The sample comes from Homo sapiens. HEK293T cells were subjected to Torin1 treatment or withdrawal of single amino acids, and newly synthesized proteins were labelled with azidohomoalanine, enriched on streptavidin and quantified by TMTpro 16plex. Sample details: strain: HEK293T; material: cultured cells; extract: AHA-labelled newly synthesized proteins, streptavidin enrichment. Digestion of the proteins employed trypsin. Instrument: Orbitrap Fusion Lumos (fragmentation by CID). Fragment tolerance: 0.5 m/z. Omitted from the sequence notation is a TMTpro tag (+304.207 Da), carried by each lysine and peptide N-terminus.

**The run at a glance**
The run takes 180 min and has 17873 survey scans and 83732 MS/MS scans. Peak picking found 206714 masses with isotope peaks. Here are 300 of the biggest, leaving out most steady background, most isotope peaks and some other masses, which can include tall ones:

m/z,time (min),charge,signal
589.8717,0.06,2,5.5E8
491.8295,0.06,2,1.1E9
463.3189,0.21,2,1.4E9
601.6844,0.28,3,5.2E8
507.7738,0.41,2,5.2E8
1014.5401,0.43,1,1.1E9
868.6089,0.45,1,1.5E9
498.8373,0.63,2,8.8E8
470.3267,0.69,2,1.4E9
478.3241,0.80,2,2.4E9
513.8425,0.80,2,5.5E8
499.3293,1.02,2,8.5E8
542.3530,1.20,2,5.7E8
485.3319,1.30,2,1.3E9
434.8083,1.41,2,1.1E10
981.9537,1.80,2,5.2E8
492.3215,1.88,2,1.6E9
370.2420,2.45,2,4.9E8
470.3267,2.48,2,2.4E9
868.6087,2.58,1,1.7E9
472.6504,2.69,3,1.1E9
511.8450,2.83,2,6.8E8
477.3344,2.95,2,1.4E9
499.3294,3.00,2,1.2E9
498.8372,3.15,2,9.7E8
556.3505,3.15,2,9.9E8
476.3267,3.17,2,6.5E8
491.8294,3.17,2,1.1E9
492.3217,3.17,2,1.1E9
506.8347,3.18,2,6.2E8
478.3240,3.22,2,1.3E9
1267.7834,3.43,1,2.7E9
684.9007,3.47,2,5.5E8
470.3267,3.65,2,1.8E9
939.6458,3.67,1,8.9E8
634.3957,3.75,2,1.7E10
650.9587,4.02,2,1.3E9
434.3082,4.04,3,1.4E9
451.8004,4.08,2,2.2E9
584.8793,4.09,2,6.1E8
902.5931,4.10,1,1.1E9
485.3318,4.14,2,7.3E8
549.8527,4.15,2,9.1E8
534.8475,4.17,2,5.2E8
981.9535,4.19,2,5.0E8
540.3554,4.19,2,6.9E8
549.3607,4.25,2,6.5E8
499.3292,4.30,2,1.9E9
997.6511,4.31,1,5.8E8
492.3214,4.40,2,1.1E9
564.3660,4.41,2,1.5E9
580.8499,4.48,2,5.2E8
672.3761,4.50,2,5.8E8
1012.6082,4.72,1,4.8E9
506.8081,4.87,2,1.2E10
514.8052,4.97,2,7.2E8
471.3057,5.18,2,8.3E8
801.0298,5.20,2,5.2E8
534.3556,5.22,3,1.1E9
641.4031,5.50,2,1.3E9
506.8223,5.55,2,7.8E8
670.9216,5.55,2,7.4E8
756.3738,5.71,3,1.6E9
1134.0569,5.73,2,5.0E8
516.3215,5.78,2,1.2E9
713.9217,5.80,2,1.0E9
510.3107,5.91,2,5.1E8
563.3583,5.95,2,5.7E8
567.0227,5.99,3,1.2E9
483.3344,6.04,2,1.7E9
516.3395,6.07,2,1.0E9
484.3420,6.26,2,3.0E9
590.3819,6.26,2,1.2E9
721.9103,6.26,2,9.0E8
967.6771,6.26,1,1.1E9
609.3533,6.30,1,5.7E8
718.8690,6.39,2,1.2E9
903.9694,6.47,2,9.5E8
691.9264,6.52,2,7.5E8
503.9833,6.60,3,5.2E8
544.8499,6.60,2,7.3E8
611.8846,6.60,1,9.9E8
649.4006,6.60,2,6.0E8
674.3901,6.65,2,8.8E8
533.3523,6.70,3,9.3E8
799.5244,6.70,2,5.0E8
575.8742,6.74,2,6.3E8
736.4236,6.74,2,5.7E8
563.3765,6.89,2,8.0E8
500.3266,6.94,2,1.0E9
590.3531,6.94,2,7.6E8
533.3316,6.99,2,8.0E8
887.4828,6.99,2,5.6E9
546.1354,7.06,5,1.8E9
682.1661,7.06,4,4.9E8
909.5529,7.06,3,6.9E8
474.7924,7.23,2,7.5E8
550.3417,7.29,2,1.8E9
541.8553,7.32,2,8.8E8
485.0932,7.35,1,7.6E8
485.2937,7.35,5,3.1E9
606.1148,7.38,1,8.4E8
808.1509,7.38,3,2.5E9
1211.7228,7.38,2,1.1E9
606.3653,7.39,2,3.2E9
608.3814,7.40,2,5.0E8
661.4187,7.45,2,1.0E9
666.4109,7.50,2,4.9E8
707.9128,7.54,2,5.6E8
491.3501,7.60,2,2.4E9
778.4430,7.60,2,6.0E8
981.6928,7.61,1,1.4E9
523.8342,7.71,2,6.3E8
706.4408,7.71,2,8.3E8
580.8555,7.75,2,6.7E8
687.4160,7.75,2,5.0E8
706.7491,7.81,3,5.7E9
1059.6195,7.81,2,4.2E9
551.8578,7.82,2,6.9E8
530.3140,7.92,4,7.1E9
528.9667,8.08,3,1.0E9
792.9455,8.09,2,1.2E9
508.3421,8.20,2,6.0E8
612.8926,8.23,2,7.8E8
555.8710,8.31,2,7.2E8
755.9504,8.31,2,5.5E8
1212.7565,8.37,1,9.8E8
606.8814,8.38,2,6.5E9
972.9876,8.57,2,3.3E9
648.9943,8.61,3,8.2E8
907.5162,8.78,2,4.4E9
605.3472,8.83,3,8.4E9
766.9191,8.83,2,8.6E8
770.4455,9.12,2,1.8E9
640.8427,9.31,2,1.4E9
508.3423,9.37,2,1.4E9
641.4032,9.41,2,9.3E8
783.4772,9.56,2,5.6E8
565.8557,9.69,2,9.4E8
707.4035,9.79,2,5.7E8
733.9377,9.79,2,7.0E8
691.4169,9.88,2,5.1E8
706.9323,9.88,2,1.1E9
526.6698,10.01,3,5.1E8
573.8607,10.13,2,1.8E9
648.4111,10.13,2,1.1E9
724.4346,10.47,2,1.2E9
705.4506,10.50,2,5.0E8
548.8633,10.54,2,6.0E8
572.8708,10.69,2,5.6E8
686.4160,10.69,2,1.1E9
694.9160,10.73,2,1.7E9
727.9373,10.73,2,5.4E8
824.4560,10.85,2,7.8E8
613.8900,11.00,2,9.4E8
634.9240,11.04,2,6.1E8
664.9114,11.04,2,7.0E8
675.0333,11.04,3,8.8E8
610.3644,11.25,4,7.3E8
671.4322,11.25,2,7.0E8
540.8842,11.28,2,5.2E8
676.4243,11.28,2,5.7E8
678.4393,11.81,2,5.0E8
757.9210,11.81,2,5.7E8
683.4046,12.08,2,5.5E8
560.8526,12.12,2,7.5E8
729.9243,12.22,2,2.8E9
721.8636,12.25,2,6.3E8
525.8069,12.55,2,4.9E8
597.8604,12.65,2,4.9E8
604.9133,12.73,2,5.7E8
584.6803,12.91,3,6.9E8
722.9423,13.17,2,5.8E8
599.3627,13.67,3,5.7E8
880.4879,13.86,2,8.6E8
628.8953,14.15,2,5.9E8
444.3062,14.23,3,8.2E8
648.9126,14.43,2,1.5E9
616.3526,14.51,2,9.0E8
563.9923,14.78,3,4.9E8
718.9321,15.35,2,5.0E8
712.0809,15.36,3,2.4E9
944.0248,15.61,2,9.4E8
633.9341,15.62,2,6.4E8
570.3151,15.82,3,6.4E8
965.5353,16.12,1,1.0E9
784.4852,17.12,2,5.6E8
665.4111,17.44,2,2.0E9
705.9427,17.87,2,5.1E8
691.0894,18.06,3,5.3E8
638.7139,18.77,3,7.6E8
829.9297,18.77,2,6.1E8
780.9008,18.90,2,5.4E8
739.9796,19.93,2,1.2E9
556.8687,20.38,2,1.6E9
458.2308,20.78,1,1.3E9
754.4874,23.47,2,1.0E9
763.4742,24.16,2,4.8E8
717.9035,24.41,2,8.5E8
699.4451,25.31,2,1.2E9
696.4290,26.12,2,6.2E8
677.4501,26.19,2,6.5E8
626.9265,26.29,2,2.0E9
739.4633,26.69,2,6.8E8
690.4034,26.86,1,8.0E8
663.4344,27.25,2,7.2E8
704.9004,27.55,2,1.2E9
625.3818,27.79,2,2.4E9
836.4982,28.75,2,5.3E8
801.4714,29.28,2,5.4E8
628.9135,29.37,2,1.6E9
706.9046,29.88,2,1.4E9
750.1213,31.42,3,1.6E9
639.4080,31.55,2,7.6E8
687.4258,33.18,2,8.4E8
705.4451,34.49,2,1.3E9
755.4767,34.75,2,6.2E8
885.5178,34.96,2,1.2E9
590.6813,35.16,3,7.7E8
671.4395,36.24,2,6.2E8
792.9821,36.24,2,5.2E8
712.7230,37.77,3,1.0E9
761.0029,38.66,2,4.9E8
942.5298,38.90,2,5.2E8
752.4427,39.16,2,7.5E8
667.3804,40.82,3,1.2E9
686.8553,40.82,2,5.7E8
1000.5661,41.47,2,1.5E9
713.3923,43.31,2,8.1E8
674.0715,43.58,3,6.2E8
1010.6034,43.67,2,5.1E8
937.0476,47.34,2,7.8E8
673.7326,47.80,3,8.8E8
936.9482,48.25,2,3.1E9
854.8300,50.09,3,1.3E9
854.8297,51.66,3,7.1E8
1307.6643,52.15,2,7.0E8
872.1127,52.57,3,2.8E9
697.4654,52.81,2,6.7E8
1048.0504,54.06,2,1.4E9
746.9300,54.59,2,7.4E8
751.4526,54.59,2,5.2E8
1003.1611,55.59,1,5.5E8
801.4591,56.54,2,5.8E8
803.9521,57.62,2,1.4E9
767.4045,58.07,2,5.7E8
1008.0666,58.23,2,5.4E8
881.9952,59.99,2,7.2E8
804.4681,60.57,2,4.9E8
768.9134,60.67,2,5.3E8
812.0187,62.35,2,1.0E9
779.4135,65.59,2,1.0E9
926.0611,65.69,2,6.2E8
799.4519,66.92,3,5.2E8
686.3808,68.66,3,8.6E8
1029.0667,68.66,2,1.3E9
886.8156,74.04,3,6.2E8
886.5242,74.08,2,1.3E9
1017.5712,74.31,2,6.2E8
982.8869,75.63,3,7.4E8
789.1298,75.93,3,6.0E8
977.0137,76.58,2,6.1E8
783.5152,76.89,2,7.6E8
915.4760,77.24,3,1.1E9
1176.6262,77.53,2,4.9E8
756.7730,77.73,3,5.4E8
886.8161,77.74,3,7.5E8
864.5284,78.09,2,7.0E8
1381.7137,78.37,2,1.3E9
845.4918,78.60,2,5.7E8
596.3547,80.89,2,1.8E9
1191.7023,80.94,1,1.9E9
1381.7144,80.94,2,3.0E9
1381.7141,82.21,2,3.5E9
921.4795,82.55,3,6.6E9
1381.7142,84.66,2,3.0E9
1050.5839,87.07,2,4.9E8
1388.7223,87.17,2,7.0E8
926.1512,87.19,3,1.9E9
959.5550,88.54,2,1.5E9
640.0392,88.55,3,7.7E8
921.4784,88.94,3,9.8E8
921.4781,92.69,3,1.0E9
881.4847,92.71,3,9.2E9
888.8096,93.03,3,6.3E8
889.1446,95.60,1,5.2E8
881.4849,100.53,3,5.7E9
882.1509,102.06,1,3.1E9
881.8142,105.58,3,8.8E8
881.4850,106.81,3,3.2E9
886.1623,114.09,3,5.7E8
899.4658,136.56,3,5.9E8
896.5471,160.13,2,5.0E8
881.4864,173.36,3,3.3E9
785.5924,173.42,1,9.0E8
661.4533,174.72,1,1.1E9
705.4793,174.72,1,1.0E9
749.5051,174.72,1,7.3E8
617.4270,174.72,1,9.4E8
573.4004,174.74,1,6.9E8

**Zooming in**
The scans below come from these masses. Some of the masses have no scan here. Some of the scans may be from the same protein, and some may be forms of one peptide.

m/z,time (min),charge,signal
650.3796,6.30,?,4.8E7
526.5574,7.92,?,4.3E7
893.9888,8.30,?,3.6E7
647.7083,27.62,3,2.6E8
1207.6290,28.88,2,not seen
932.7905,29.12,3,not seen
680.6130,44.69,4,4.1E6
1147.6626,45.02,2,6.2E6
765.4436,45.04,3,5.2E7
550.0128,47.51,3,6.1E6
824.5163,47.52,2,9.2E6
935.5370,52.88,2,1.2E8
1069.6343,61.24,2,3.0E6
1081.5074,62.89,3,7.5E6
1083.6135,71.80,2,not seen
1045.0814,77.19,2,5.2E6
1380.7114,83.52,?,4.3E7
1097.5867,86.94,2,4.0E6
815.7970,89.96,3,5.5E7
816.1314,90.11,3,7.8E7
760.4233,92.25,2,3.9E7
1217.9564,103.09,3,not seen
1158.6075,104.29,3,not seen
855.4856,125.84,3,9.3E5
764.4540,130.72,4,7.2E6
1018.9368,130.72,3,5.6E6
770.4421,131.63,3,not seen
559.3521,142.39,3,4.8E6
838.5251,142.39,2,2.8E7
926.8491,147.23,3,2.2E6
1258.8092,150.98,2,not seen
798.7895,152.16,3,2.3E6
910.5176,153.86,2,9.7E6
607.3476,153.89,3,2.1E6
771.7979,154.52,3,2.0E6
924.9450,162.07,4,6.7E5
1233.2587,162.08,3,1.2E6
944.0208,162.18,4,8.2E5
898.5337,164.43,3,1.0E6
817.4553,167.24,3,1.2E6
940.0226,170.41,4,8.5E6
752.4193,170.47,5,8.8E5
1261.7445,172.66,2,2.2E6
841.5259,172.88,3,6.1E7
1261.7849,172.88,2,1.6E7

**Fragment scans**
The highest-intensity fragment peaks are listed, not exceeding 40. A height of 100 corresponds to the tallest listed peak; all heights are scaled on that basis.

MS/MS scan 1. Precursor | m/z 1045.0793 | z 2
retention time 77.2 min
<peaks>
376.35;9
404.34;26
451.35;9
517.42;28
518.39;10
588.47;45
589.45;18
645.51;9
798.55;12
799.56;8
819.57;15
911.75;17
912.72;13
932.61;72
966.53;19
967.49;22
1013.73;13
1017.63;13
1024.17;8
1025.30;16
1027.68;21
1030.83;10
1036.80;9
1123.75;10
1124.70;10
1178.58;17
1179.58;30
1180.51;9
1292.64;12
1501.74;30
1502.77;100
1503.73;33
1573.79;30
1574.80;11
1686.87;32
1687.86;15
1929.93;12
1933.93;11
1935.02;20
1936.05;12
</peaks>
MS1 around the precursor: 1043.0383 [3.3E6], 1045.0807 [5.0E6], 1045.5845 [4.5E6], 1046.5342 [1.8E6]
Peak labels: y9 = 966.53; y11 +PD = 1178.58; y14 +PIL = 1501.74; b1 +V = 404.34; b3 +LA = 588.47; b5 +PI = 798.55; b6 +L = 911.75; b8 +PD = 1123.75; a1 = 376.35; b2 or y5 = 517.42; b3 isotope = 589.45; b5 isotope = 799.56
Best match: VLAPILPDNFSTPTGSR
Confidence in the match: fairly confident, 90%
Next best: nothing close

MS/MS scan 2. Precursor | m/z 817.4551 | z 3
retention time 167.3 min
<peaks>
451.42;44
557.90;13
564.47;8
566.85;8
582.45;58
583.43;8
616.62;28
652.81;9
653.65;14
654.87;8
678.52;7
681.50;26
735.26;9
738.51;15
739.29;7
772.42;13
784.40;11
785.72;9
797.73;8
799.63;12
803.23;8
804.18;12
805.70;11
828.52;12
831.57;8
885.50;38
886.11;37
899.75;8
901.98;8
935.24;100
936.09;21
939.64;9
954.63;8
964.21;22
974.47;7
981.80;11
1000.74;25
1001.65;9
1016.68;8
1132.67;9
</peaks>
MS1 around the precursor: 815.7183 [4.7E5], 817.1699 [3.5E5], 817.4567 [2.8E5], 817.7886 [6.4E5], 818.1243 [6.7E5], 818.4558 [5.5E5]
Peak labels: y1 +K = 451.42; y2 +M = 582.45; y3 +V = 681.50; y4 +F = 828.52; b5 = 831.57; b8 +STL = 1132.67; b8²⁺ = 566.85; b9²⁺ +V = 616.62; b11²⁺ +ED = 738.51; b13²⁺ +FF = 885.50; b14²⁺ +V = 935.24; y2-H2O = 564.47; b8-H2O²⁺ = 557.90; b12-H2O²⁺ = 803.23; b15²⁺ or y15-H2O²⁺ = 1000.74; y2 isotope = 583.43
Best match: QGIDLSTLVEDFFVMK
Confidence in the match: fairly confident, 90%
Next best: nothing close

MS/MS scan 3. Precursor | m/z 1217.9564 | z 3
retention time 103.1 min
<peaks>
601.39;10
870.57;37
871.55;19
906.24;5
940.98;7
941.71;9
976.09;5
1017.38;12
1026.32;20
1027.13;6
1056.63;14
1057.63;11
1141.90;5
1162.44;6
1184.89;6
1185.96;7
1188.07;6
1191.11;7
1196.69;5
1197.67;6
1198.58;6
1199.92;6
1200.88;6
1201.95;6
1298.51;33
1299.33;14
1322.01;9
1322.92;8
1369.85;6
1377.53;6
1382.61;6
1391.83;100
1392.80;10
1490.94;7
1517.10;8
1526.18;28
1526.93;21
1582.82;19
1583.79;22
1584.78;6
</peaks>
Peak labels: y5 = 601.39; y8 +PTA = 870.57; y9 +W = 1056.63; y14 = 1582.82; b8 = 1197.67; b14²⁺ = 906.24; b15²⁺ +A = 941.71; b19²⁺ = 1141.90; b22²⁺ +SQV = 1298.51; b23²⁺ +W = 1391.83; b25²⁺ +PT = 1490.94; b26²⁺ +A = 1526.18; b16-H2O²⁺ = 976.09; y8 isotope = 871.55; y9 isotope = 1057.63; y14 isotope = 1583.79
Best match: HN(+0.98)TPSLLEAALTQEASTPDSQVWPTAPDITR
Confidence in the match: tentative, 40%
Next best: HNTPSLLEAALTQ(+0.98)EASTPDSQVWPTAPDITR - doubtful, 25%; HNTPSLLEAALTQEASTPDSQ(+0.98)VWPTAPDITR - doubtful, 10%
These differ only in where the modification sits.

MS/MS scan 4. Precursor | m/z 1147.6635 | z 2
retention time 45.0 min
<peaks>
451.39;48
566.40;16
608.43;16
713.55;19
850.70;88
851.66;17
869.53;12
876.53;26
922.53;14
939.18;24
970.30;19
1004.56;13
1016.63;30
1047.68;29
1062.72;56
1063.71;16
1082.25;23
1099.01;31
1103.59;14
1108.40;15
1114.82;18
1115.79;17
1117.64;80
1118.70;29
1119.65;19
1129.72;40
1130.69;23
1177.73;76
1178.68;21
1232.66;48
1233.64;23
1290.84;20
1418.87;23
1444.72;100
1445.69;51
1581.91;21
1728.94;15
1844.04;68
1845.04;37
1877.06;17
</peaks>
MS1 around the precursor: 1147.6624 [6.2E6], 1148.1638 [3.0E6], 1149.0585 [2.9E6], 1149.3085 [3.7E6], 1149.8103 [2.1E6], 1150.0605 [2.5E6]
Peak labels: y1 +K = 451.39; y2 +D = 566.40; y3 +F = 713.55; y4 +Y = 876.53; y5 +Q = 1004.56; y6 +I = 1117.64; y7 +D = 1232.66; y9 +PD = 1444.72; y10 +K = 1877.06; y10²⁺ = 939.18; b2 +LK = 850.70; b4 +PD = 1062.72; b5 +D = 1177.73; b6 +I = 1290.84; b7 +Q = 1418.87; b8 +Y = 1581.91; b9 +F = 1728.94; b10 +D = 1844.04; b10²⁺ = 922.53; b2 isotope = 851.66; b4 isotope = 1063.71; y6 isotope = 1118.70; b5 isotope = 1178.68; y7 isotope = 1233.64; y9 isotope = 1445.69; b10 isotope = 1845.04
Best match: LKPDDIQYFDK
Confidence in the match: confident, 99%
Next best: nothing close

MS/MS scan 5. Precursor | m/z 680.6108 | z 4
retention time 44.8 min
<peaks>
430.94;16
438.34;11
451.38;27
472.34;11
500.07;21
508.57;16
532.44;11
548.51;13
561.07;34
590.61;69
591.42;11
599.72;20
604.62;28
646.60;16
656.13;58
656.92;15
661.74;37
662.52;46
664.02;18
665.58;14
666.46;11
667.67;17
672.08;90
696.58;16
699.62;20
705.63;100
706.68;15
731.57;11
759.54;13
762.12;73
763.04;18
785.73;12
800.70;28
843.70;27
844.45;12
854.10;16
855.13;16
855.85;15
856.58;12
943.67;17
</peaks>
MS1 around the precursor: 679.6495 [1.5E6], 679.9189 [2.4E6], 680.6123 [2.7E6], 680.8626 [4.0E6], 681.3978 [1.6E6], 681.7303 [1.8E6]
Peak labels: y1 +K = 451.38; y7²⁺ = 532.44; y8²⁺ +G = 561.07; y10²⁺ +DS = 661.74; y11²⁺ +S = 705.63; y12²⁺ +L = 762.12; y13²⁺ +Y = 843.70; b3 +DLL = 646.60; b4 +L = 759.54; b10²⁺ = 699.62; b12²⁺ +DS = 800.70
Best match: DLLLTSSYLSDSGSTGEHTK
Confidence in the match: confident, 99%
Next best: nothing close

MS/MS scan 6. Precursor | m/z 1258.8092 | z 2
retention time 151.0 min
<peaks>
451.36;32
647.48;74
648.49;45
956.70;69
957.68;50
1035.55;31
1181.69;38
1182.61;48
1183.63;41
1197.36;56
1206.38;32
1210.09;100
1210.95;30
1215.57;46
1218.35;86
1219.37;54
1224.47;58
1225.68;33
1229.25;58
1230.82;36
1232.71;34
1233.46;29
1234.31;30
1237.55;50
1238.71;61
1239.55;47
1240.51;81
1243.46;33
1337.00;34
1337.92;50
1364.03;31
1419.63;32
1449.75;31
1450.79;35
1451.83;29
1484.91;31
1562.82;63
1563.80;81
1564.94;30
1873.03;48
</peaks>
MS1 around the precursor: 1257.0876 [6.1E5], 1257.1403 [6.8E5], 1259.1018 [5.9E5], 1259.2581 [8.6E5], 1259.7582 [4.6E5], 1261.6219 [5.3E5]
Peak labels: no ion series assigned
Best match: no reliable match

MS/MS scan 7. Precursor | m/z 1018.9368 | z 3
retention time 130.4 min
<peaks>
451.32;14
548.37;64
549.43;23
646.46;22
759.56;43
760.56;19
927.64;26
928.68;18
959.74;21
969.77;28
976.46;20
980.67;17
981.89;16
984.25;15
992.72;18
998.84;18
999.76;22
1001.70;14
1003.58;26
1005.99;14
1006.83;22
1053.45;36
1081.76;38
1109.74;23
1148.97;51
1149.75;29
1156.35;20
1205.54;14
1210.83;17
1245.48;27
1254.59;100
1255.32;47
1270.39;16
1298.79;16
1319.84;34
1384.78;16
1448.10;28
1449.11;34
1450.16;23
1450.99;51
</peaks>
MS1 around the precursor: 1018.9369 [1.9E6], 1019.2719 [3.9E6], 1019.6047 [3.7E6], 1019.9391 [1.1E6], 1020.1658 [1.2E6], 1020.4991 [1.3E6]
Peak labels: y1 +K = 451.32; y2 +P = 548.37; y4 +TK = 1081.76; y5 +E = 1210.83; y7 +SS = 1384.78; y16²⁺ = 1148.97; y17²⁺ +L = 1205.54; b3 +IVE = 646.46; b4 +L = 759.56; b6 +PA = 927.64; b18²⁺ = 1254.59; b18-H2O²⁺ = 1245.48; y3 or y12²⁺ = 980.67; y2 isotope = 549.43; b4 isotope = 760.56; b6 isotope = 928.68
Best match: IVELPAPADFLSLSSETKPK
Confidence in the match: fairly confident, 90%
Next best: nothing close

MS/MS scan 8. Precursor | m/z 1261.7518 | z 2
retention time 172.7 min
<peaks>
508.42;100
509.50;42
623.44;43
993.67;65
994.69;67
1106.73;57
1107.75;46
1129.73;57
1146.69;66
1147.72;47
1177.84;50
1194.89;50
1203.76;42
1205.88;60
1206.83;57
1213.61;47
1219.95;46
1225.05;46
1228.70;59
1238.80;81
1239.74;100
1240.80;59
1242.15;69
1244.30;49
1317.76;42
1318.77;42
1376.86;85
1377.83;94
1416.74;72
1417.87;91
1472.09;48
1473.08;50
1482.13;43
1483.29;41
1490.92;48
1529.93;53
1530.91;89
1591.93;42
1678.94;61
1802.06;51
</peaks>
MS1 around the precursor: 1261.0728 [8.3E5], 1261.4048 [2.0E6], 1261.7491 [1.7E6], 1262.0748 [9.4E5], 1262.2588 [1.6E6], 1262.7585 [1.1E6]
Peak labels: y2 +GK = 508.42; y3 +D = 623.44; y7 = 993.67; y8 +I = 1106.73; y9 +V = 1205.88; y11 +GN = 1376.86; b8 = 1146.69; b9 +G = 1203.76; b10 +N = 1317.76; b11 +V = 1416.74; b12 +I = 1529.93; b8-NH3 = 1129.73; y2 isotope = 509.50; y8 isotope = 1107.75; b8 isotope = 1147.72; y9 isotope = 1206.83; b10 isotope = 1318.77
Best match: INLSLSTLGNVISALVDGK
Confidence in the match: fairly confident, 90%
Next best: nothing close

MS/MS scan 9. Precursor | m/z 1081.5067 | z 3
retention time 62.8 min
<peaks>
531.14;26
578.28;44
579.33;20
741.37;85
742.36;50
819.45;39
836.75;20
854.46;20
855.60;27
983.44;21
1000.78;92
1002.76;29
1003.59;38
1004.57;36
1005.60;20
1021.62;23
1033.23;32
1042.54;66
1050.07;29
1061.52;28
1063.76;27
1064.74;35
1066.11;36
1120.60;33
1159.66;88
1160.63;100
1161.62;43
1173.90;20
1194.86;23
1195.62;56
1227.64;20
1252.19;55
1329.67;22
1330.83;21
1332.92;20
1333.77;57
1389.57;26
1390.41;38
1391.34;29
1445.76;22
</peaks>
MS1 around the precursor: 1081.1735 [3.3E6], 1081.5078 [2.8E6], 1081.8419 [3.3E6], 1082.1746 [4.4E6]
Peak labels: y6 = 578.28; y7 +Y = 741.37; y8 +I = 854.46; y9 +E = 983.44; y12 +YDQ = 1389.57; b7 = 1003.59; b9 +GV = 1159.66; b11 +GL = 1329.67; b18²⁺ = 1066.11; b20²⁺ +QE = 1194.86; b22²⁺ +IY = 1332.92; b15-H2O²⁺ = 836.75; y6 isotope = 579.33; y7 isotope = 742.36; b11 isotope = 1330.83
Best match: AALDEAQGVGLDSTGYYDQEIYGGSDSR with an M+1 precursor
Confidence in the match: doubtful, 35%
Next best: AALDEAQGVGLDSTGYYDQ(+0.98)EIYGGSDSR - doubtful, 25%; AALDEAQ(+0.98)GVGLDSTGYYDQEIYGGSDSR - doubtful, 20%

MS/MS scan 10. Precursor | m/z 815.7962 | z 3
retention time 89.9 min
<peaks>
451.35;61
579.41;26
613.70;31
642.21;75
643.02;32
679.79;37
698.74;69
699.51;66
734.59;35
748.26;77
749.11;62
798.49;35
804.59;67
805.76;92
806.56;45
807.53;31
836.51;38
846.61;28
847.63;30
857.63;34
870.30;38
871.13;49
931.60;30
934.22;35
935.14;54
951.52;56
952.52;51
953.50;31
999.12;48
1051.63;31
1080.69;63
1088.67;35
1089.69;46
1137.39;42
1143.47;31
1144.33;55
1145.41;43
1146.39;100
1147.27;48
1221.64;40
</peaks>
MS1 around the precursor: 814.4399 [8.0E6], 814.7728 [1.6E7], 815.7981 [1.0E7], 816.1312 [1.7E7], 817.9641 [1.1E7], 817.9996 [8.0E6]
Peak labels: y1 +K = 451.35; y2 +Q = 579.41; y4 +EQ = 836.51; y5 +D = 951.52; y9²⁺ = 679.79; b5 = 846.61; b7 +IE = 1088.67; b8²⁺ +H = 613.70; b9²⁺ +G = 642.21; b10²⁺ +L = 698.74; b11²⁺ +V = 748.26; b12²⁺ +D = 805.76; b13²⁺ +E = 870.30; b14²⁺ +Q = 934.22; a6 = 931.60
Best match: SLVEIIEHGLVDEQQK
Confidence in the match: confident, 99%
Next best: nothing close

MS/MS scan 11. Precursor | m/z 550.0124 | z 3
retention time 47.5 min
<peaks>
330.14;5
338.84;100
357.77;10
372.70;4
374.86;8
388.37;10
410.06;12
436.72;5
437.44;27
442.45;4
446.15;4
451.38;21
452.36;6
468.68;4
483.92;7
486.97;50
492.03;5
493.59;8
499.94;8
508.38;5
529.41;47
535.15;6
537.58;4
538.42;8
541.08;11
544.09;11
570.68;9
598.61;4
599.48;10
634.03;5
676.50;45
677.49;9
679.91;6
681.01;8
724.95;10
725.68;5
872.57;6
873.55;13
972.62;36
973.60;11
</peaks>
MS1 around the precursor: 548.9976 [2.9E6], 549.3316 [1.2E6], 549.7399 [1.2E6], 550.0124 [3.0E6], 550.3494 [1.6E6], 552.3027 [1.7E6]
Peak labels: y1 +K = 451.38; y3 +PQ = 676.50; y3²⁺ = 338.84; y4²⁺ +V = 388.37; b4²⁺ = 372.70; b5 +E = 873.55; b5²⁺ = 437.44; b6 +V = 972.62; b6²⁺ = 486.97; b8²⁺ +PQ = 599.48; precursor-H2O³⁺ = 544.09; y1 isotope = 452.36; y3 isotope = 677.49; b6 isotope = 973.60
Best match: LLNVEVPQK
Confidence in the match: fairly confident, 95%
Next best: nothing close

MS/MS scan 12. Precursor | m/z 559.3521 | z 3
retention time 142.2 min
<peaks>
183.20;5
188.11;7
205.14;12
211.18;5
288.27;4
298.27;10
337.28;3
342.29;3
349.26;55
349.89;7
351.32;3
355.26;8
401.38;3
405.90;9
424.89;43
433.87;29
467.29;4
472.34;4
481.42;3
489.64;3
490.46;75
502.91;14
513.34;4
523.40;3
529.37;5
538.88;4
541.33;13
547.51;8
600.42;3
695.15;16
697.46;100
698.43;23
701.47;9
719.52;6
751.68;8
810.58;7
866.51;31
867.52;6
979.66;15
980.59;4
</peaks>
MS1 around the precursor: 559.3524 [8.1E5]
Peak labels: y2 +LR = 288.27; y3 +L = 401.38; y4 +Q = 529.37; y5 +A = 600.42; y6 +P = 697.46; y6²⁺ = 349.26; y7 +L = 810.58; y7²⁺ = 405.90; b4 = 719.52; b5 +F = 866.51; b5²⁺ = 433.87; b6 +L = 979.66; b6²⁺ = 490.46; b7²⁺ +P = 538.88; b10²⁺ +AQL = 695.15; b11²⁺ +L = 751.68; b2-H2O = 513.34; b4-H2O = 701.47; b6-H2O²⁺ = 481.42; y6 isotope = 698.43; b5 isotope = 867.52; b6 isotope = 980.59
Best match: LLTSFLPAQLLR
Confidence in the match: confident, 99%
Next best: nothing close

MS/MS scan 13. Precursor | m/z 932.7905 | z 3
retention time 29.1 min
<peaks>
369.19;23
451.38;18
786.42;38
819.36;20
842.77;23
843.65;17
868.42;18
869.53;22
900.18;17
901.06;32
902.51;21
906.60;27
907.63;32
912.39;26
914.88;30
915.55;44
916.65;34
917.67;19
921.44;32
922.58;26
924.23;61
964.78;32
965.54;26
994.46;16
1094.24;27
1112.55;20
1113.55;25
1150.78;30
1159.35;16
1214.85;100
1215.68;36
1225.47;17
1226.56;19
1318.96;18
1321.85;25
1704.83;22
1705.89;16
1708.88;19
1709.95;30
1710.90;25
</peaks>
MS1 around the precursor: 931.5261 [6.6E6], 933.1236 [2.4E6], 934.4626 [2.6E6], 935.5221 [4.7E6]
Peak labels: y3 +PPR = 369.19; y7 = 868.42; y9 +ED = 1112.55; y10 +L = 1225.47; b5 = 819.36; b11²⁺ = 786.42; b12²⁺ +L = 842.77; b13²⁺ +E = 907.63; b14²⁺ +D = 964.78; b16²⁺ +EE = 1094.24; b17²⁺ +L = 1150.78; b18²⁺ +Q = 1214.85; b6-NH3 = 915.55
Best match: QAVSELDEEQ(+0.98)HLEDEELQPPR
Confidence in the match: leaning, 75%
Next best: nothing close

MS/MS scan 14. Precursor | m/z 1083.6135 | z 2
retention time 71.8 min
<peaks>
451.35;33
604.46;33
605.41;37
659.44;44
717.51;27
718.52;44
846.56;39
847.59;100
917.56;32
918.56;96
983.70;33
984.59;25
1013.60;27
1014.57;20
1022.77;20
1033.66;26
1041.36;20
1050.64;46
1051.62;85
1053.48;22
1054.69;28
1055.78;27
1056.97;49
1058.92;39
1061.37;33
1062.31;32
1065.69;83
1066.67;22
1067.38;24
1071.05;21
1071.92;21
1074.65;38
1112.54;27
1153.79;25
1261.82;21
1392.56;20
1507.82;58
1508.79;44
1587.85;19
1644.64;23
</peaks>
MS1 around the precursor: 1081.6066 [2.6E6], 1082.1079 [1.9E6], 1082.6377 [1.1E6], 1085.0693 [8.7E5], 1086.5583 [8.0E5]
Peak labels: y1 +K = 451.35; y6 = 1054.69; y7 +V = 1153.79; y10 +PAW = 1507.82; y12²⁺ +GE = 847.59; b4 = 659.44; b7 +PAW = 1013.60; b8 +V = 1112.54; b12 = 1587.85; precursor-H2O²⁺ = 1074.65; b7 isotope = 1014.57; y10 isotope = 1508.79
Best match: PAGEPAWVTQFVQK
Confidence in the match: fairly confident, 85%
Next best: nothing close

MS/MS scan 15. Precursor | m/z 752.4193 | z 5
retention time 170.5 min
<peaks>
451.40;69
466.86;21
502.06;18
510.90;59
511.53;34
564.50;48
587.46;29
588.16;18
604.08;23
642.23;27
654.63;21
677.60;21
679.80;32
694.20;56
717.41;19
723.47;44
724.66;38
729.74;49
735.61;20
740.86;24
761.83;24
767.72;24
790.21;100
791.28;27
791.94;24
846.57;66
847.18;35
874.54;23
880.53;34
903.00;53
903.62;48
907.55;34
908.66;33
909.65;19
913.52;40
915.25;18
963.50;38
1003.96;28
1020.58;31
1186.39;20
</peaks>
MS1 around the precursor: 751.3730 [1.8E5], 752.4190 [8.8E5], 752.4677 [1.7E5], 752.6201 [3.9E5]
Peak labels: y7 = 723.47; y10 +PSL = 1020.58; y10²⁺ = 510.90; b6²⁺ = 466.86; b8²⁺ +QI = 587.46; b19²⁺ = 1186.39
Best match: AMQALLQIQQGLQTLQTEAPGLVPSLGSFGISR with an M+1 precursor
Confidence in the match: tentative, 55%
Next best: QMLTEIDSKWQELNQLTIDRQQK - doubtful, 20%
The fragments do not clearly separate these candidates.

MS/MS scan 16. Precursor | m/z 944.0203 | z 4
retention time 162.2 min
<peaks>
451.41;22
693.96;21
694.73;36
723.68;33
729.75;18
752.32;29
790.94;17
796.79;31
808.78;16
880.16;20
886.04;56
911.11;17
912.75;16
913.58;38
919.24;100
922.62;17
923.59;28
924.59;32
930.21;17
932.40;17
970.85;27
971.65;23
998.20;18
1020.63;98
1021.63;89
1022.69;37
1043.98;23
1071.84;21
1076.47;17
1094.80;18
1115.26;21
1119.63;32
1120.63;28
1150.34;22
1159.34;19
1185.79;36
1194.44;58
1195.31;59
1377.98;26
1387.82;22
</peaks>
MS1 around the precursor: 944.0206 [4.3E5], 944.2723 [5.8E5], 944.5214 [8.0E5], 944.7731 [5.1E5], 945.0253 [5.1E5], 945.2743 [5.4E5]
Peak labels: y9 = 923.59; y10 +P = 1020.63; y11 +V = 1119.63; y14²⁺ +PGL = 693.96; y15²⁺ +A = 729.75; b7 = 1076.47; b12²⁺ = 808.78; b16²⁺ = 1043.98; b19²⁺ +TEA = 1194.44; y7 or b10²⁺ = 723.68; y11 isotope = 1120.63
Best match: AM(+15.99)QALLQIQQGLQTLQTEAPGLVPSLGSFGISR
Confidence in the match: tentative, 60%
Next best: nothing close

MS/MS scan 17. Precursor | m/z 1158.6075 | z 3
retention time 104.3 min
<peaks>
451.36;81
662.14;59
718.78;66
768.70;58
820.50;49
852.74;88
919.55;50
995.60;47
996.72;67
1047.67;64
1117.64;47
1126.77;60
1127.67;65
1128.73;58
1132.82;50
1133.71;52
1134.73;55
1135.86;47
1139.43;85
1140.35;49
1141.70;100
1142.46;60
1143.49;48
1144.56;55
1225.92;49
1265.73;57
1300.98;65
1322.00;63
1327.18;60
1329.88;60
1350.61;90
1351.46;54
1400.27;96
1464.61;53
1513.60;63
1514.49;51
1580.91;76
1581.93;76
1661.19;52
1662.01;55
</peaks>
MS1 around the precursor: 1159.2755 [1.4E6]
Peak labels: y1 +K = 451.36; y6 = 995.60; b8 = 1047.67; b9 +S = 1134.73; b10 +M = 1265.73; b18²⁺ = 996.72; b9 isotope = 1135.86
Best match: TPGESSAISMGIVSVSSPDVSSVSELTNK
Confidence in the match: tentative, 60%
Next best: nothing close

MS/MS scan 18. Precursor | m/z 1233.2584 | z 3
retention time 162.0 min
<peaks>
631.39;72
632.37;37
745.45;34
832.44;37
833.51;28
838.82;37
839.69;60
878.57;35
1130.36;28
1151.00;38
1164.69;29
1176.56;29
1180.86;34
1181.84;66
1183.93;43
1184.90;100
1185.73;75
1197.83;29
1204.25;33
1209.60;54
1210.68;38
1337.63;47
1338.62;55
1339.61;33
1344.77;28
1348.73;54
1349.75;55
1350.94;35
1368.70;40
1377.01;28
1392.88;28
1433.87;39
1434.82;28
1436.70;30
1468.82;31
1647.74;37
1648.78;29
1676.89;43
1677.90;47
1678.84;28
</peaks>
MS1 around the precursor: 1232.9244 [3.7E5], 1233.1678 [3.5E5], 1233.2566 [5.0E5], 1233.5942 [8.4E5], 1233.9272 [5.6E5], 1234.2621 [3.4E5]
Peak labels: y5 = 631.39; y6 +N = 745.45; y7 +S = 832.44; y10 +DMM = 1209.60; y11 +Q = 1337.63; y12 +V = 1436.70; b5 = 878.57; b9 = 1348.73; b12 +SQI = 1676.89; b18²⁺ = 1180.86; y5 isotope = 632.37; y10 isotope = 1210.68; b9 isotope = 1349.75; b12 isotope = 1677.90
Best match: QLMSNPEMLSQIMENPLVQDMMSNPDLMR with an M+1 precursor
Confidence in the match: leaning, 65%
Next best: QLMSNPEMLSQIMENPLVQ(+0.98)DMMSNPDLMR - doubtful, 10%; QLMSNPEMLSQIMEN(+0.98)PLVQDMMSNPDLMR - doubtful, 5%

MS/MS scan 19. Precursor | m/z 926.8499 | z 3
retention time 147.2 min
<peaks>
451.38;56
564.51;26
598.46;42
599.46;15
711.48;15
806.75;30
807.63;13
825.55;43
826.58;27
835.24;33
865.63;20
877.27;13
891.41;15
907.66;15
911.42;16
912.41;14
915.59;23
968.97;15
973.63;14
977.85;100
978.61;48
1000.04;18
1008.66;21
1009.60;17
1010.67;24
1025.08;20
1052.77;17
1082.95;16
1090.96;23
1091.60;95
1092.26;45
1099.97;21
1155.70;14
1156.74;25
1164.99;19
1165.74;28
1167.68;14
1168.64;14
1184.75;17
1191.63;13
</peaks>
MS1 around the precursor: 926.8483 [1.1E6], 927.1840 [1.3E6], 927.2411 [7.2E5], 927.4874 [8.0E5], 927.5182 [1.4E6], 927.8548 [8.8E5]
Peak labels: y1 +K = 451.38; y2 +F = 598.46; y3 +L = 711.48; y4 +N = 825.55; y6 +NI = 1052.77; y7 +D = 1167.68; b6 = 1008.66; b7 +F = 1155.70; b11²⁺ = 806.75; b14²⁺ +DNI = 977.85; b17²⁺ +NLF = 1164.99; y2 isotope = 599.46; y4 isotope = 826.58; b6 isotope = 1009.60
Best match: TINDFLFQSQIDNINLFK
Confidence in the match: fairly confident, 90%
Next best: nothing close

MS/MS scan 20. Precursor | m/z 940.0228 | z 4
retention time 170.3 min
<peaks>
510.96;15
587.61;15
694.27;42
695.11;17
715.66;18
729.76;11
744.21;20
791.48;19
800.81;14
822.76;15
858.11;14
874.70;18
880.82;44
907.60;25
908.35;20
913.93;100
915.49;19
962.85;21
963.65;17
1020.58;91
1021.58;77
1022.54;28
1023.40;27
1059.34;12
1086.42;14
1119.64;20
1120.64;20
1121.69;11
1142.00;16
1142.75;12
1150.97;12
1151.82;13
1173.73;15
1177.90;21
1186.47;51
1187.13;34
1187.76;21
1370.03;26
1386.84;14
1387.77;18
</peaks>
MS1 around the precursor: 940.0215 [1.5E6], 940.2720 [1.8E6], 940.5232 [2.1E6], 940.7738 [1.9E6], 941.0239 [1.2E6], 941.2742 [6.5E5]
Peak labels: y10 = 1020.58; y10²⁺ = 510.96; y11 +V = 1119.64; y14 +PGL = 1386.84; y14²⁺ = 694.27; y18²⁺ = 908.35; b8 = 1173.73; b17²⁺ = 1086.42; b18²⁺ +E = 1150.97; b19²⁺ +A = 1186.47; b6-NH3 = 915.49
Best match: AMQALLQIQQGLQTLQTEAPGLVPSLGSFGISR
Confidence in the match: tentative, 60%
Next best: nothing close

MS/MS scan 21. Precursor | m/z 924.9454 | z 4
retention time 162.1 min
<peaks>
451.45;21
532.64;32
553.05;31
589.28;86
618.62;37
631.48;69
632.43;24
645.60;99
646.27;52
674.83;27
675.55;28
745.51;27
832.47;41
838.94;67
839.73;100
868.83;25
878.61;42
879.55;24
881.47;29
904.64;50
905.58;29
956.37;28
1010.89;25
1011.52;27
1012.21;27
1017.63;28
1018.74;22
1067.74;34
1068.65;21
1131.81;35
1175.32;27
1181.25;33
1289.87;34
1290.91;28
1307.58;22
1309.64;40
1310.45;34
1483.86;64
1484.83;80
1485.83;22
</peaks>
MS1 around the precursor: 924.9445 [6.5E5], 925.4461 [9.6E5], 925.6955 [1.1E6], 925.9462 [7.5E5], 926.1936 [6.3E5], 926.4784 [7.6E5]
Peak labels: y5 = 631.48; y6 +N = 745.51; y7 +S = 832.47; y17²⁺ = 1010.89; y18²⁺ +I = 1067.74; y19²⁺ +Q = 1131.81; y20²⁺ +S = 1175.32; b5 = 878.61; y5 isotope = 632.43; b5 isotope = 879.55
Best match: QLMSNPEMLSQIMENPLVQDMMSNPDLMR
Confidence in the match: fairly confident, 90%
Next best: nothing close

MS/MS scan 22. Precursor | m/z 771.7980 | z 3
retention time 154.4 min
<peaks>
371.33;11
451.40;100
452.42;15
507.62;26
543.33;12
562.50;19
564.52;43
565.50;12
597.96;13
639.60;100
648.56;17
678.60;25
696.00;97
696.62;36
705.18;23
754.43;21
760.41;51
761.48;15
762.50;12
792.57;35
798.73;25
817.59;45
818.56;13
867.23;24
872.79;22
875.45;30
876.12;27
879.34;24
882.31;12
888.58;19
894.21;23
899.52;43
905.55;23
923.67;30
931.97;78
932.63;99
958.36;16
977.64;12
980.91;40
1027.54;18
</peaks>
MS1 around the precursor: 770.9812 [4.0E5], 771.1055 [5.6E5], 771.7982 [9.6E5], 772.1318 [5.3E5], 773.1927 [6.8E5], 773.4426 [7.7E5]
Peak labels: y1 +K = 451.40; y2 +L = 564.52; y3 +N = 678.60; y4 +N = 792.57; y5 +L = 905.55; b8²⁺ = 562.50; b9²⁺ +A = 597.96; b10²⁺ +T = 648.56; b11²⁺ +L = 705.18; b15²⁺ = 931.97; y5-NH3 = 888.58; b10-H2O²⁺ = 639.60; b11-H2O²⁺ = 696.00; b14²⁺ or y13-H2O²⁺ = 875.45; y1 isotope = 452.42; y2 isotope = 565.50
Best match: AIGPH(+15.99)DVLATLLNNLK
Confidence in the match: leaning, 70%
Next best: nothing close

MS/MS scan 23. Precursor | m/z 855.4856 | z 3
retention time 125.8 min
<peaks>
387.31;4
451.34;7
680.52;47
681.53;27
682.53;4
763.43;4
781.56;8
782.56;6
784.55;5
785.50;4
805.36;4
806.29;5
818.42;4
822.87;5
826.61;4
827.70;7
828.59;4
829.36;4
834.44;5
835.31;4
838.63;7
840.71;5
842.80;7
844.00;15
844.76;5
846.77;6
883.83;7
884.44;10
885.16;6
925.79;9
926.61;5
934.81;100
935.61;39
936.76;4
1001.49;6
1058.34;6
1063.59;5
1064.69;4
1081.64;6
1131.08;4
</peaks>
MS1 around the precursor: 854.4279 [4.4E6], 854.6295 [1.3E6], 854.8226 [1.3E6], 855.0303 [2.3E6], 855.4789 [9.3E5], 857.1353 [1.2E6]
Peak labels: no ion series assigned
Best match: no confident match

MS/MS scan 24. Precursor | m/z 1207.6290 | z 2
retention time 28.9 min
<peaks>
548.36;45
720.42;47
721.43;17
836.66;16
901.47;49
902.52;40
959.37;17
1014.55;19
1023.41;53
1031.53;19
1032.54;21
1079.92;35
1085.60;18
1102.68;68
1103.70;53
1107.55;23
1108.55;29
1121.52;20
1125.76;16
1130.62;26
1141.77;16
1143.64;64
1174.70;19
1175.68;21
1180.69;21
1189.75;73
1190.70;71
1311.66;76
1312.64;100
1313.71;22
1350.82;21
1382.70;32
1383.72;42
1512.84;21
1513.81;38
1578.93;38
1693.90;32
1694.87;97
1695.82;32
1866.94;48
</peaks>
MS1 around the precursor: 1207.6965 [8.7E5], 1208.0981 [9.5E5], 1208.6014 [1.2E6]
Peak labels: y8 = 901.47; y9 +L = 1014.55; y10 +A = 1085.60; y12 +PE = 1311.66; y13 +A = 1382.70; y16 +PTL = 1693.90; b3 +GAD = 548.36; b5 +TA = 720.42; b8 +PTL = 1031.53; b9 +A = 1102.68; b13 = 1512.84; b5 isotope = 721.43; b9 isotope = 1103.70
Best match: GADTAPTLAPEALPSQGEVER with an M+1 precursor
Confidence in the match: leaning, 80%
Next best: GADTAPTLAPEALPSQ(+0.98)GEVER - doubtful, 5%
Deamidation and a 13C precursor both add about 1 Da.

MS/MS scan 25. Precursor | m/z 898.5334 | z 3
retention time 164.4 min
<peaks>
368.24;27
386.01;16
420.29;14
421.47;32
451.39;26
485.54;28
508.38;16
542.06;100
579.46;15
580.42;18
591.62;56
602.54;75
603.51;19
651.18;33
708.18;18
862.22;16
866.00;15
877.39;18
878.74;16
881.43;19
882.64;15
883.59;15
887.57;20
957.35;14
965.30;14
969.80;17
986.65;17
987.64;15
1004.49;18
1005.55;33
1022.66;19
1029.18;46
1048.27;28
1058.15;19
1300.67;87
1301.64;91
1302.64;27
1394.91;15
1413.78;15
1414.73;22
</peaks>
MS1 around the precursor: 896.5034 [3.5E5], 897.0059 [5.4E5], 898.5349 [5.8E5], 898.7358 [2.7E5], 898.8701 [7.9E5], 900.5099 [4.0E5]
Peak labels: y11 = 1300.67; y11²⁺ = 651.18; y12 +L = 1413.78; b5²⁺ = 386.01; b6²⁺ +A = 421.47; b7 +Q = 969.80; b7²⁺ = 485.54; b8²⁺ +L = 542.06; b9²⁺ +V = 591.62; b15²⁺ = 957.35; y9-H2O = 1022.66; b3 or y10²⁺ = 602.54
Best match: LAIPAAQLVVLPYQMLLHAATR
Confidence in the match: tentative, 60%
Next best: nothing close

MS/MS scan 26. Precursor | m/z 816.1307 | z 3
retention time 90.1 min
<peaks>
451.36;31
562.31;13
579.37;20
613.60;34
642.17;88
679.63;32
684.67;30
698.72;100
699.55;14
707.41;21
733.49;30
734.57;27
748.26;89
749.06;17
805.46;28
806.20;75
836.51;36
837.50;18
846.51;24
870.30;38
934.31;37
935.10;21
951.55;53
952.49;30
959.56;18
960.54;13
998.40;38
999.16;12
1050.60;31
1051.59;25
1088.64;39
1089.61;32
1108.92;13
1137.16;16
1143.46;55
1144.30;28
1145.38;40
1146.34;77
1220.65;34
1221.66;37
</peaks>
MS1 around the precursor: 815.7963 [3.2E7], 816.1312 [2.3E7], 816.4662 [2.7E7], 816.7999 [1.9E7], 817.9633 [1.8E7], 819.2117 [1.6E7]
Peak labels: y1 +K = 451.36; y2 +Q = 579.37; y3 +Q = 707.41; y4 +E = 836.51; y5 +D = 951.55; y6 +V = 1050.60; y8 +GL = 1220.65; y9²⁺ +H = 679.63; b4 = 733.49; b5 +I = 846.51; b6 +I = 959.56; b7 +E = 1088.64; b8²⁺ +H = 613.60; b9²⁺ +G = 642.17; b10²⁺ +L = 698.72; b11²⁺ +V = 748.26; b12²⁺ +D = 805.46; b13²⁺ +E = 870.30; b14²⁺ +Q = 934.31; b15²⁺ +Q = 998.40; y2-NH3 = 562.31; y4 isotope = 837.50; y5 isotope = 952.49; b6 isotope = 960.54; y6 isotope = 1051.59; b7 isotope = 1089.61
Best match: SLVEIIEHGLVDEQQK with an M+1 precursor
Confidence in the match: fairly confident, 85%
Next best: nothing close

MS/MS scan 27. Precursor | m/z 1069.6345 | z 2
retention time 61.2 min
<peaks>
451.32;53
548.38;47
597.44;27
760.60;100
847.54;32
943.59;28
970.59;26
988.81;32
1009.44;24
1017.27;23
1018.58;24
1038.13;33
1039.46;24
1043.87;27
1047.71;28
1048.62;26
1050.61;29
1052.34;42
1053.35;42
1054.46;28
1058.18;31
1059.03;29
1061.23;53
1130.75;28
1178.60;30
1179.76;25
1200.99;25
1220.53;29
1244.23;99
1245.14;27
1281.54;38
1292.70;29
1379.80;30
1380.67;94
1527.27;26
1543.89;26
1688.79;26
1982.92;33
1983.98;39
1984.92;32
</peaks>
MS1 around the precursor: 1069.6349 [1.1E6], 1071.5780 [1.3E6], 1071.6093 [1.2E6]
Peak labels: y1 +K = 451.32; y8 = 1178.60; b5 = 760.60; b6 +S = 847.54; b9 +LGL = 1130.75; y8 isotope = 1179.76
Best match: AELAASLGLTQTQVK
Confidence in the match: fairly confident, 90%
Next best: nothing close

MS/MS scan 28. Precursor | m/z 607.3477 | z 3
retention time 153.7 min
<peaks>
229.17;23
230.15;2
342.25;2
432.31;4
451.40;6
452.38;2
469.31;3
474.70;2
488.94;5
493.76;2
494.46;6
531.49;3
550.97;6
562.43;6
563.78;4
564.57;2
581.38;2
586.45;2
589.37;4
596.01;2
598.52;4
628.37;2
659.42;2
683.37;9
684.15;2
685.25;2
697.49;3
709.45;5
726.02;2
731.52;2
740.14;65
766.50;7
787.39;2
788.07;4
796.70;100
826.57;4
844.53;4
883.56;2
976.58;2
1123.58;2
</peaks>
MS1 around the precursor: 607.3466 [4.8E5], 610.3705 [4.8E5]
Peak labels: y2 +PL = 229.17; y3 +L = 342.25; y6 +NQI = 697.49; y7 +F = 844.53; b2 +EF = 581.38; b4 +GA = 709.45; b5 +G = 766.50; b7 +PL = 976.58; b7²⁺ = 488.94; b8 +F = 1123.58; b8²⁺ = 562.43; b10²⁺ +NQ = 683.37; b11²⁺ +I = 740.14; b12²⁺ +L = 796.70
Best match: EFGAGPLFNQILPL
Confidence in the match: fairly confident, 90%
Next best: nothing close

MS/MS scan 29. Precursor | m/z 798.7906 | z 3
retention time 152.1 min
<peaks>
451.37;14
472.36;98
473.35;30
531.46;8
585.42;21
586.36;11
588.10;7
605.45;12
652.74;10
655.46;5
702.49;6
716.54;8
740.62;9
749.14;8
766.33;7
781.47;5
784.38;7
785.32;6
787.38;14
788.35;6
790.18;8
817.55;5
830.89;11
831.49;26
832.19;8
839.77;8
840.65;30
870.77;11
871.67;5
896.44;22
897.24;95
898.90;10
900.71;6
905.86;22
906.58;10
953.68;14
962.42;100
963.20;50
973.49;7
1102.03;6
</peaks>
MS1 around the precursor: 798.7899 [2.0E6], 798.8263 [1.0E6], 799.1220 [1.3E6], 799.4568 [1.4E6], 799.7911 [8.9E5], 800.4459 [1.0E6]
Peak labels: y4 = 472.36; y5 +L = 585.42; y6 +M = 716.54; y7 +T = 817.55; b2 +LL = 531.46; b13²⁺ = 905.86; b14²⁺ +L = 962.42; y4 isotope = 473.35; y5 isotope = 586.36
Best match: LLPVFAQTFQQTMLPSIR
Confidence in the match: fairly confident, 90%
Next best: nothing close

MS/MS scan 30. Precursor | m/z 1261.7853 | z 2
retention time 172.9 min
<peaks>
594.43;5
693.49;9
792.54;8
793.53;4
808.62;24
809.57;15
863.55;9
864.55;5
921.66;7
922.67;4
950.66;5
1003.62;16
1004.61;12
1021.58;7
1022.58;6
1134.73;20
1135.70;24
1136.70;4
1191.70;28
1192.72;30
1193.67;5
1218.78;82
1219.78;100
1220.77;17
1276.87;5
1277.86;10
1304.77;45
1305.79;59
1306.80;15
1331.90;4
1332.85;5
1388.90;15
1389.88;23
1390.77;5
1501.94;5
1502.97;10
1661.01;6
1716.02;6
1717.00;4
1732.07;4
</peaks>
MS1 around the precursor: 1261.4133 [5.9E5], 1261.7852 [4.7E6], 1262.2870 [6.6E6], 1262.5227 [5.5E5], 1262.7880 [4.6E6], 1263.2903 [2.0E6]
Peak labels: y4 = 808.62; y5 +L = 921.66; y8 +PSL = 1218.78; y9 +I = 1331.90; y10 +G = 1388.90; y11 +L = 1501.94; b3 +AFA = 594.43; b4 +V = 693.49; b5 +V = 792.54; b6 +A = 863.55; b7 +S = 950.66; b8 +A = 1021.58; b9 +L = 1134.73; b10 +G = 1191.70; b11 +I = 1304.77; b8-H2O = 1003.62; a11 = 1276.87; b5 isotope = 793.53; y4 isotope = 809.57; b6 isotope = 864.55; b8-H2O isotope = 1004.61; b8 isotope = 1022.58
Best match: AFAVVASALGIPSLLPFLK
Confidence in the match: confident, 99%
Next best: nothing close

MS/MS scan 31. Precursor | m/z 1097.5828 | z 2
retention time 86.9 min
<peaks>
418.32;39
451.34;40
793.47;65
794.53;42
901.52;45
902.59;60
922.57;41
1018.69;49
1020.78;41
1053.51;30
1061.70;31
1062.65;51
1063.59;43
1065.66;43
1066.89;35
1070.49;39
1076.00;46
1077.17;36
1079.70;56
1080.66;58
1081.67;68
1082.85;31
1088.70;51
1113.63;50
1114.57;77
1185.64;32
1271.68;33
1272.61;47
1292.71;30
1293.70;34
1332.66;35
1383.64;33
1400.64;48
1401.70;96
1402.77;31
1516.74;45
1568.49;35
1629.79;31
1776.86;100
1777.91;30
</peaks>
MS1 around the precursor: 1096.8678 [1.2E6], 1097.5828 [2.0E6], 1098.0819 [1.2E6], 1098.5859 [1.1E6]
Peak labels: y8 = 902.59; y10 +PD = 1114.57; y11 +A = 1185.64; y12 +S = 1272.61; y13 +E = 1401.70; y14 +D = 1516.74; y15 +L = 1629.79; y16 +F = 1776.86; b1 +I = 418.32; b4 +FLD = 793.47; b5 +E = 922.57; b7 +SA = 1080.66; b9 +PD = 1292.71; b7-H2O = 1062.65; precursor-H2O²⁺ = 1088.70; b4 isotope = 794.53; b7-H2O isotope = 1063.59; y13 isotope = 1402.77; y16 isotope = 1777.91
Best match: IFLDESAPDN(+0.98)VLEVTAR
Confidence in the match: tentative, 60%
Next best: nothing close

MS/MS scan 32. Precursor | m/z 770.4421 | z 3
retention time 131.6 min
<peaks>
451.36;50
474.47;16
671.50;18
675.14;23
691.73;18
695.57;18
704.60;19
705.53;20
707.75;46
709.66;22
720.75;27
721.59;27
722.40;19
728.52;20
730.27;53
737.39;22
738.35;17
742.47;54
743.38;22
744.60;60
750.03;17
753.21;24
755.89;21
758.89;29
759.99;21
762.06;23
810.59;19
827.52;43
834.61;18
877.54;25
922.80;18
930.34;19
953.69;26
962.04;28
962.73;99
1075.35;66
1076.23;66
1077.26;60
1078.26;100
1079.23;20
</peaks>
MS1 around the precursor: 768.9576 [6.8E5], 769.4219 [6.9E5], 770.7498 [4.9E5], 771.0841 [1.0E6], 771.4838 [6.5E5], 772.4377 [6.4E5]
Peak labels: no ion series assigned
Best match: unknown

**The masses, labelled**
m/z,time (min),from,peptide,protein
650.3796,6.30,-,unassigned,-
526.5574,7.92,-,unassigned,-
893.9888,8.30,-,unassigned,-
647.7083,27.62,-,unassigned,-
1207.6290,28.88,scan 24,GADTAPTLAPEALPSQGEVER with an M+1 precursor (uncertain),PELP1
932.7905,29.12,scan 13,QAVSELDEEQ(+0.98)HLEDEELQPPR (uncertain),"INCENP, if the peptide is right"
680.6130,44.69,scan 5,DLLLTSSYLSDSGSTGEHTK,SLC3A2
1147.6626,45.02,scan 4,LKPDDIQYFDK,SF3B1
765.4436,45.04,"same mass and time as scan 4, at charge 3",LKPDDIQYFDK,SF3B1
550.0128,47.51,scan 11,LLNVEVPQK,INCENP
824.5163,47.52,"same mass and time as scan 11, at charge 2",LLNVEVPQK,INCENP
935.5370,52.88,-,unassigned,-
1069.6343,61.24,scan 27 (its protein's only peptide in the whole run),AELAASLGLTQTQVK,DLX1 (or a close relative) (rests on one peptide)
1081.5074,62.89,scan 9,AALDEAQGVGLDSTGYYDQEIYGGSDSR with an M+1 precursor (modification uncertain),SF3B1
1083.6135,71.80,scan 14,PAGEPAWVTQFVQK,DDX11 (or a close relative)
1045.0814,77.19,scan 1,VLAPILPDNFSTPTGSR,INCENP
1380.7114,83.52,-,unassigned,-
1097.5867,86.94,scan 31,IFLDESAPDN(+0.98)VLEVTAR (uncertain),"HECTD1, if the peptide is right"
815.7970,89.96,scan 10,SLVEIIEHGLVDEQQK,SF3B1
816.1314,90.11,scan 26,SLVEIIEHGLVDEQQK with an M+1 precursor,SF3B1
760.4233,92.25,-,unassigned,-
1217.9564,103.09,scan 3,HN(+0.98)TPSLLEAALTQEASTPDSQVWPTAPDITR (only a guess),"EDC4, if the peptide is right"
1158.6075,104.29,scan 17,TPGESSAISMGIVSVSSPDVSSVSELTNK (uncertain),"HECTD1, if the peptide is right"
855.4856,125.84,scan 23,unassigned,-
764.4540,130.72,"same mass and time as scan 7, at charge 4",IVELPAPADFLSLSSETKPK,EDC4
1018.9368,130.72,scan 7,IVELPAPADFLSLSSETKPK,EDC4
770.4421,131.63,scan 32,unassigned,-
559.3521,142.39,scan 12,LLTSFLPAQLLR,SLC3A2
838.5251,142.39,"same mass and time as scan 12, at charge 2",LLTSFLPAQLLR,SLC3A2
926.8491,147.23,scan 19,TINDFLFQSQIDNINLFK,DDX11 (or a close relative)
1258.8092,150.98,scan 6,unassigned,-
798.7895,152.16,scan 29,LLPVFAQTFQQTMLPSIR,HECTD1
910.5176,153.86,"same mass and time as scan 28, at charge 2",EFGAGPLFNQILPL,SF3B1
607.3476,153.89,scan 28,EFGAGPLFNQILPL,SF3B1
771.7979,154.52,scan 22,AIGPH(+15.99)DVLATLLNNLK (uncertain),"SF3B1, if the peptide is right"
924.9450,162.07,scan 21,QLMSNPEMLSQIMENPLVQDMMSNPDLMR,UBQLN4
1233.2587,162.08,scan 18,QLMSNPEMLSQIMENPLVQDMMSNPDLMR with an M+1 precursor (uncertain),"UBQLN4, if the peptide is right"
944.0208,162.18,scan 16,AM(+15.99)QALLQIQQGLQTLQTEAPGLVPSLGSFGISR (uncertain),"UBQLN4, if the peptide is right"
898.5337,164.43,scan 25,LAIPAAQLVVLPYQMLLHAATR (uncertain),"DDX11 (or a close relative), if the peptide is right"
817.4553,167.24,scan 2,QGIDLSTLVEDFFVMK,GPAM
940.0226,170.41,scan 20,AMQALLQIQQGLQTLQTEAPGLVPSLGSFGISR (uncertain),"UBQLN4, if the peptide is right"
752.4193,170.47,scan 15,AMQALLQIQQGLQTLQTEAPGLVPSLGSFGISR with an M+1 precursor (uncertain),"UBQLN4, if the peptide is right"
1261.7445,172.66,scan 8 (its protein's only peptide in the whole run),INLSLSTLGNVISALVDGK,KIF3A (rests on one peptide)
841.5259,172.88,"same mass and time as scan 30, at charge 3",AFAVVASALGIPSLLPFLK,SF3B1
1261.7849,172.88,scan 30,AFAVVASALGIPSLLPFLK,SF3B1

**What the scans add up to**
- Scans 1 and 11: 2 peptides of Inner centromere protein (INCENP, Q9NQS7). These scans cover residues 281-297 and 362-370 of its 918 residues. Scan 13 may belong here too.
- Scans 4, 9, 10, 26, 28 and 30: 5 peptides of Splicing factor 3B subunit 1 (SF3B1, O75533). These scans cover residues 23-50, 467-477, 525-538, 631-649 and 685-700 of its 1304 residues. Scan 22 may belong here too.
- Scans 5 and 12: 2 peptides of Amino acid transporter heavy chain SLC3A2 (SLC3A2, P08195). These scans cover residues 397-416 and 440-451 of its 630 residues.
- Scans 14 and 19: 2 peptides of ATP-dependent DNA helicase DDX11 (DDX11, Q96FC9). These scans cover residues 107-120 and 477-494 of its 970 residues. Each could also come from a close relative. Scan 25 may belong here too.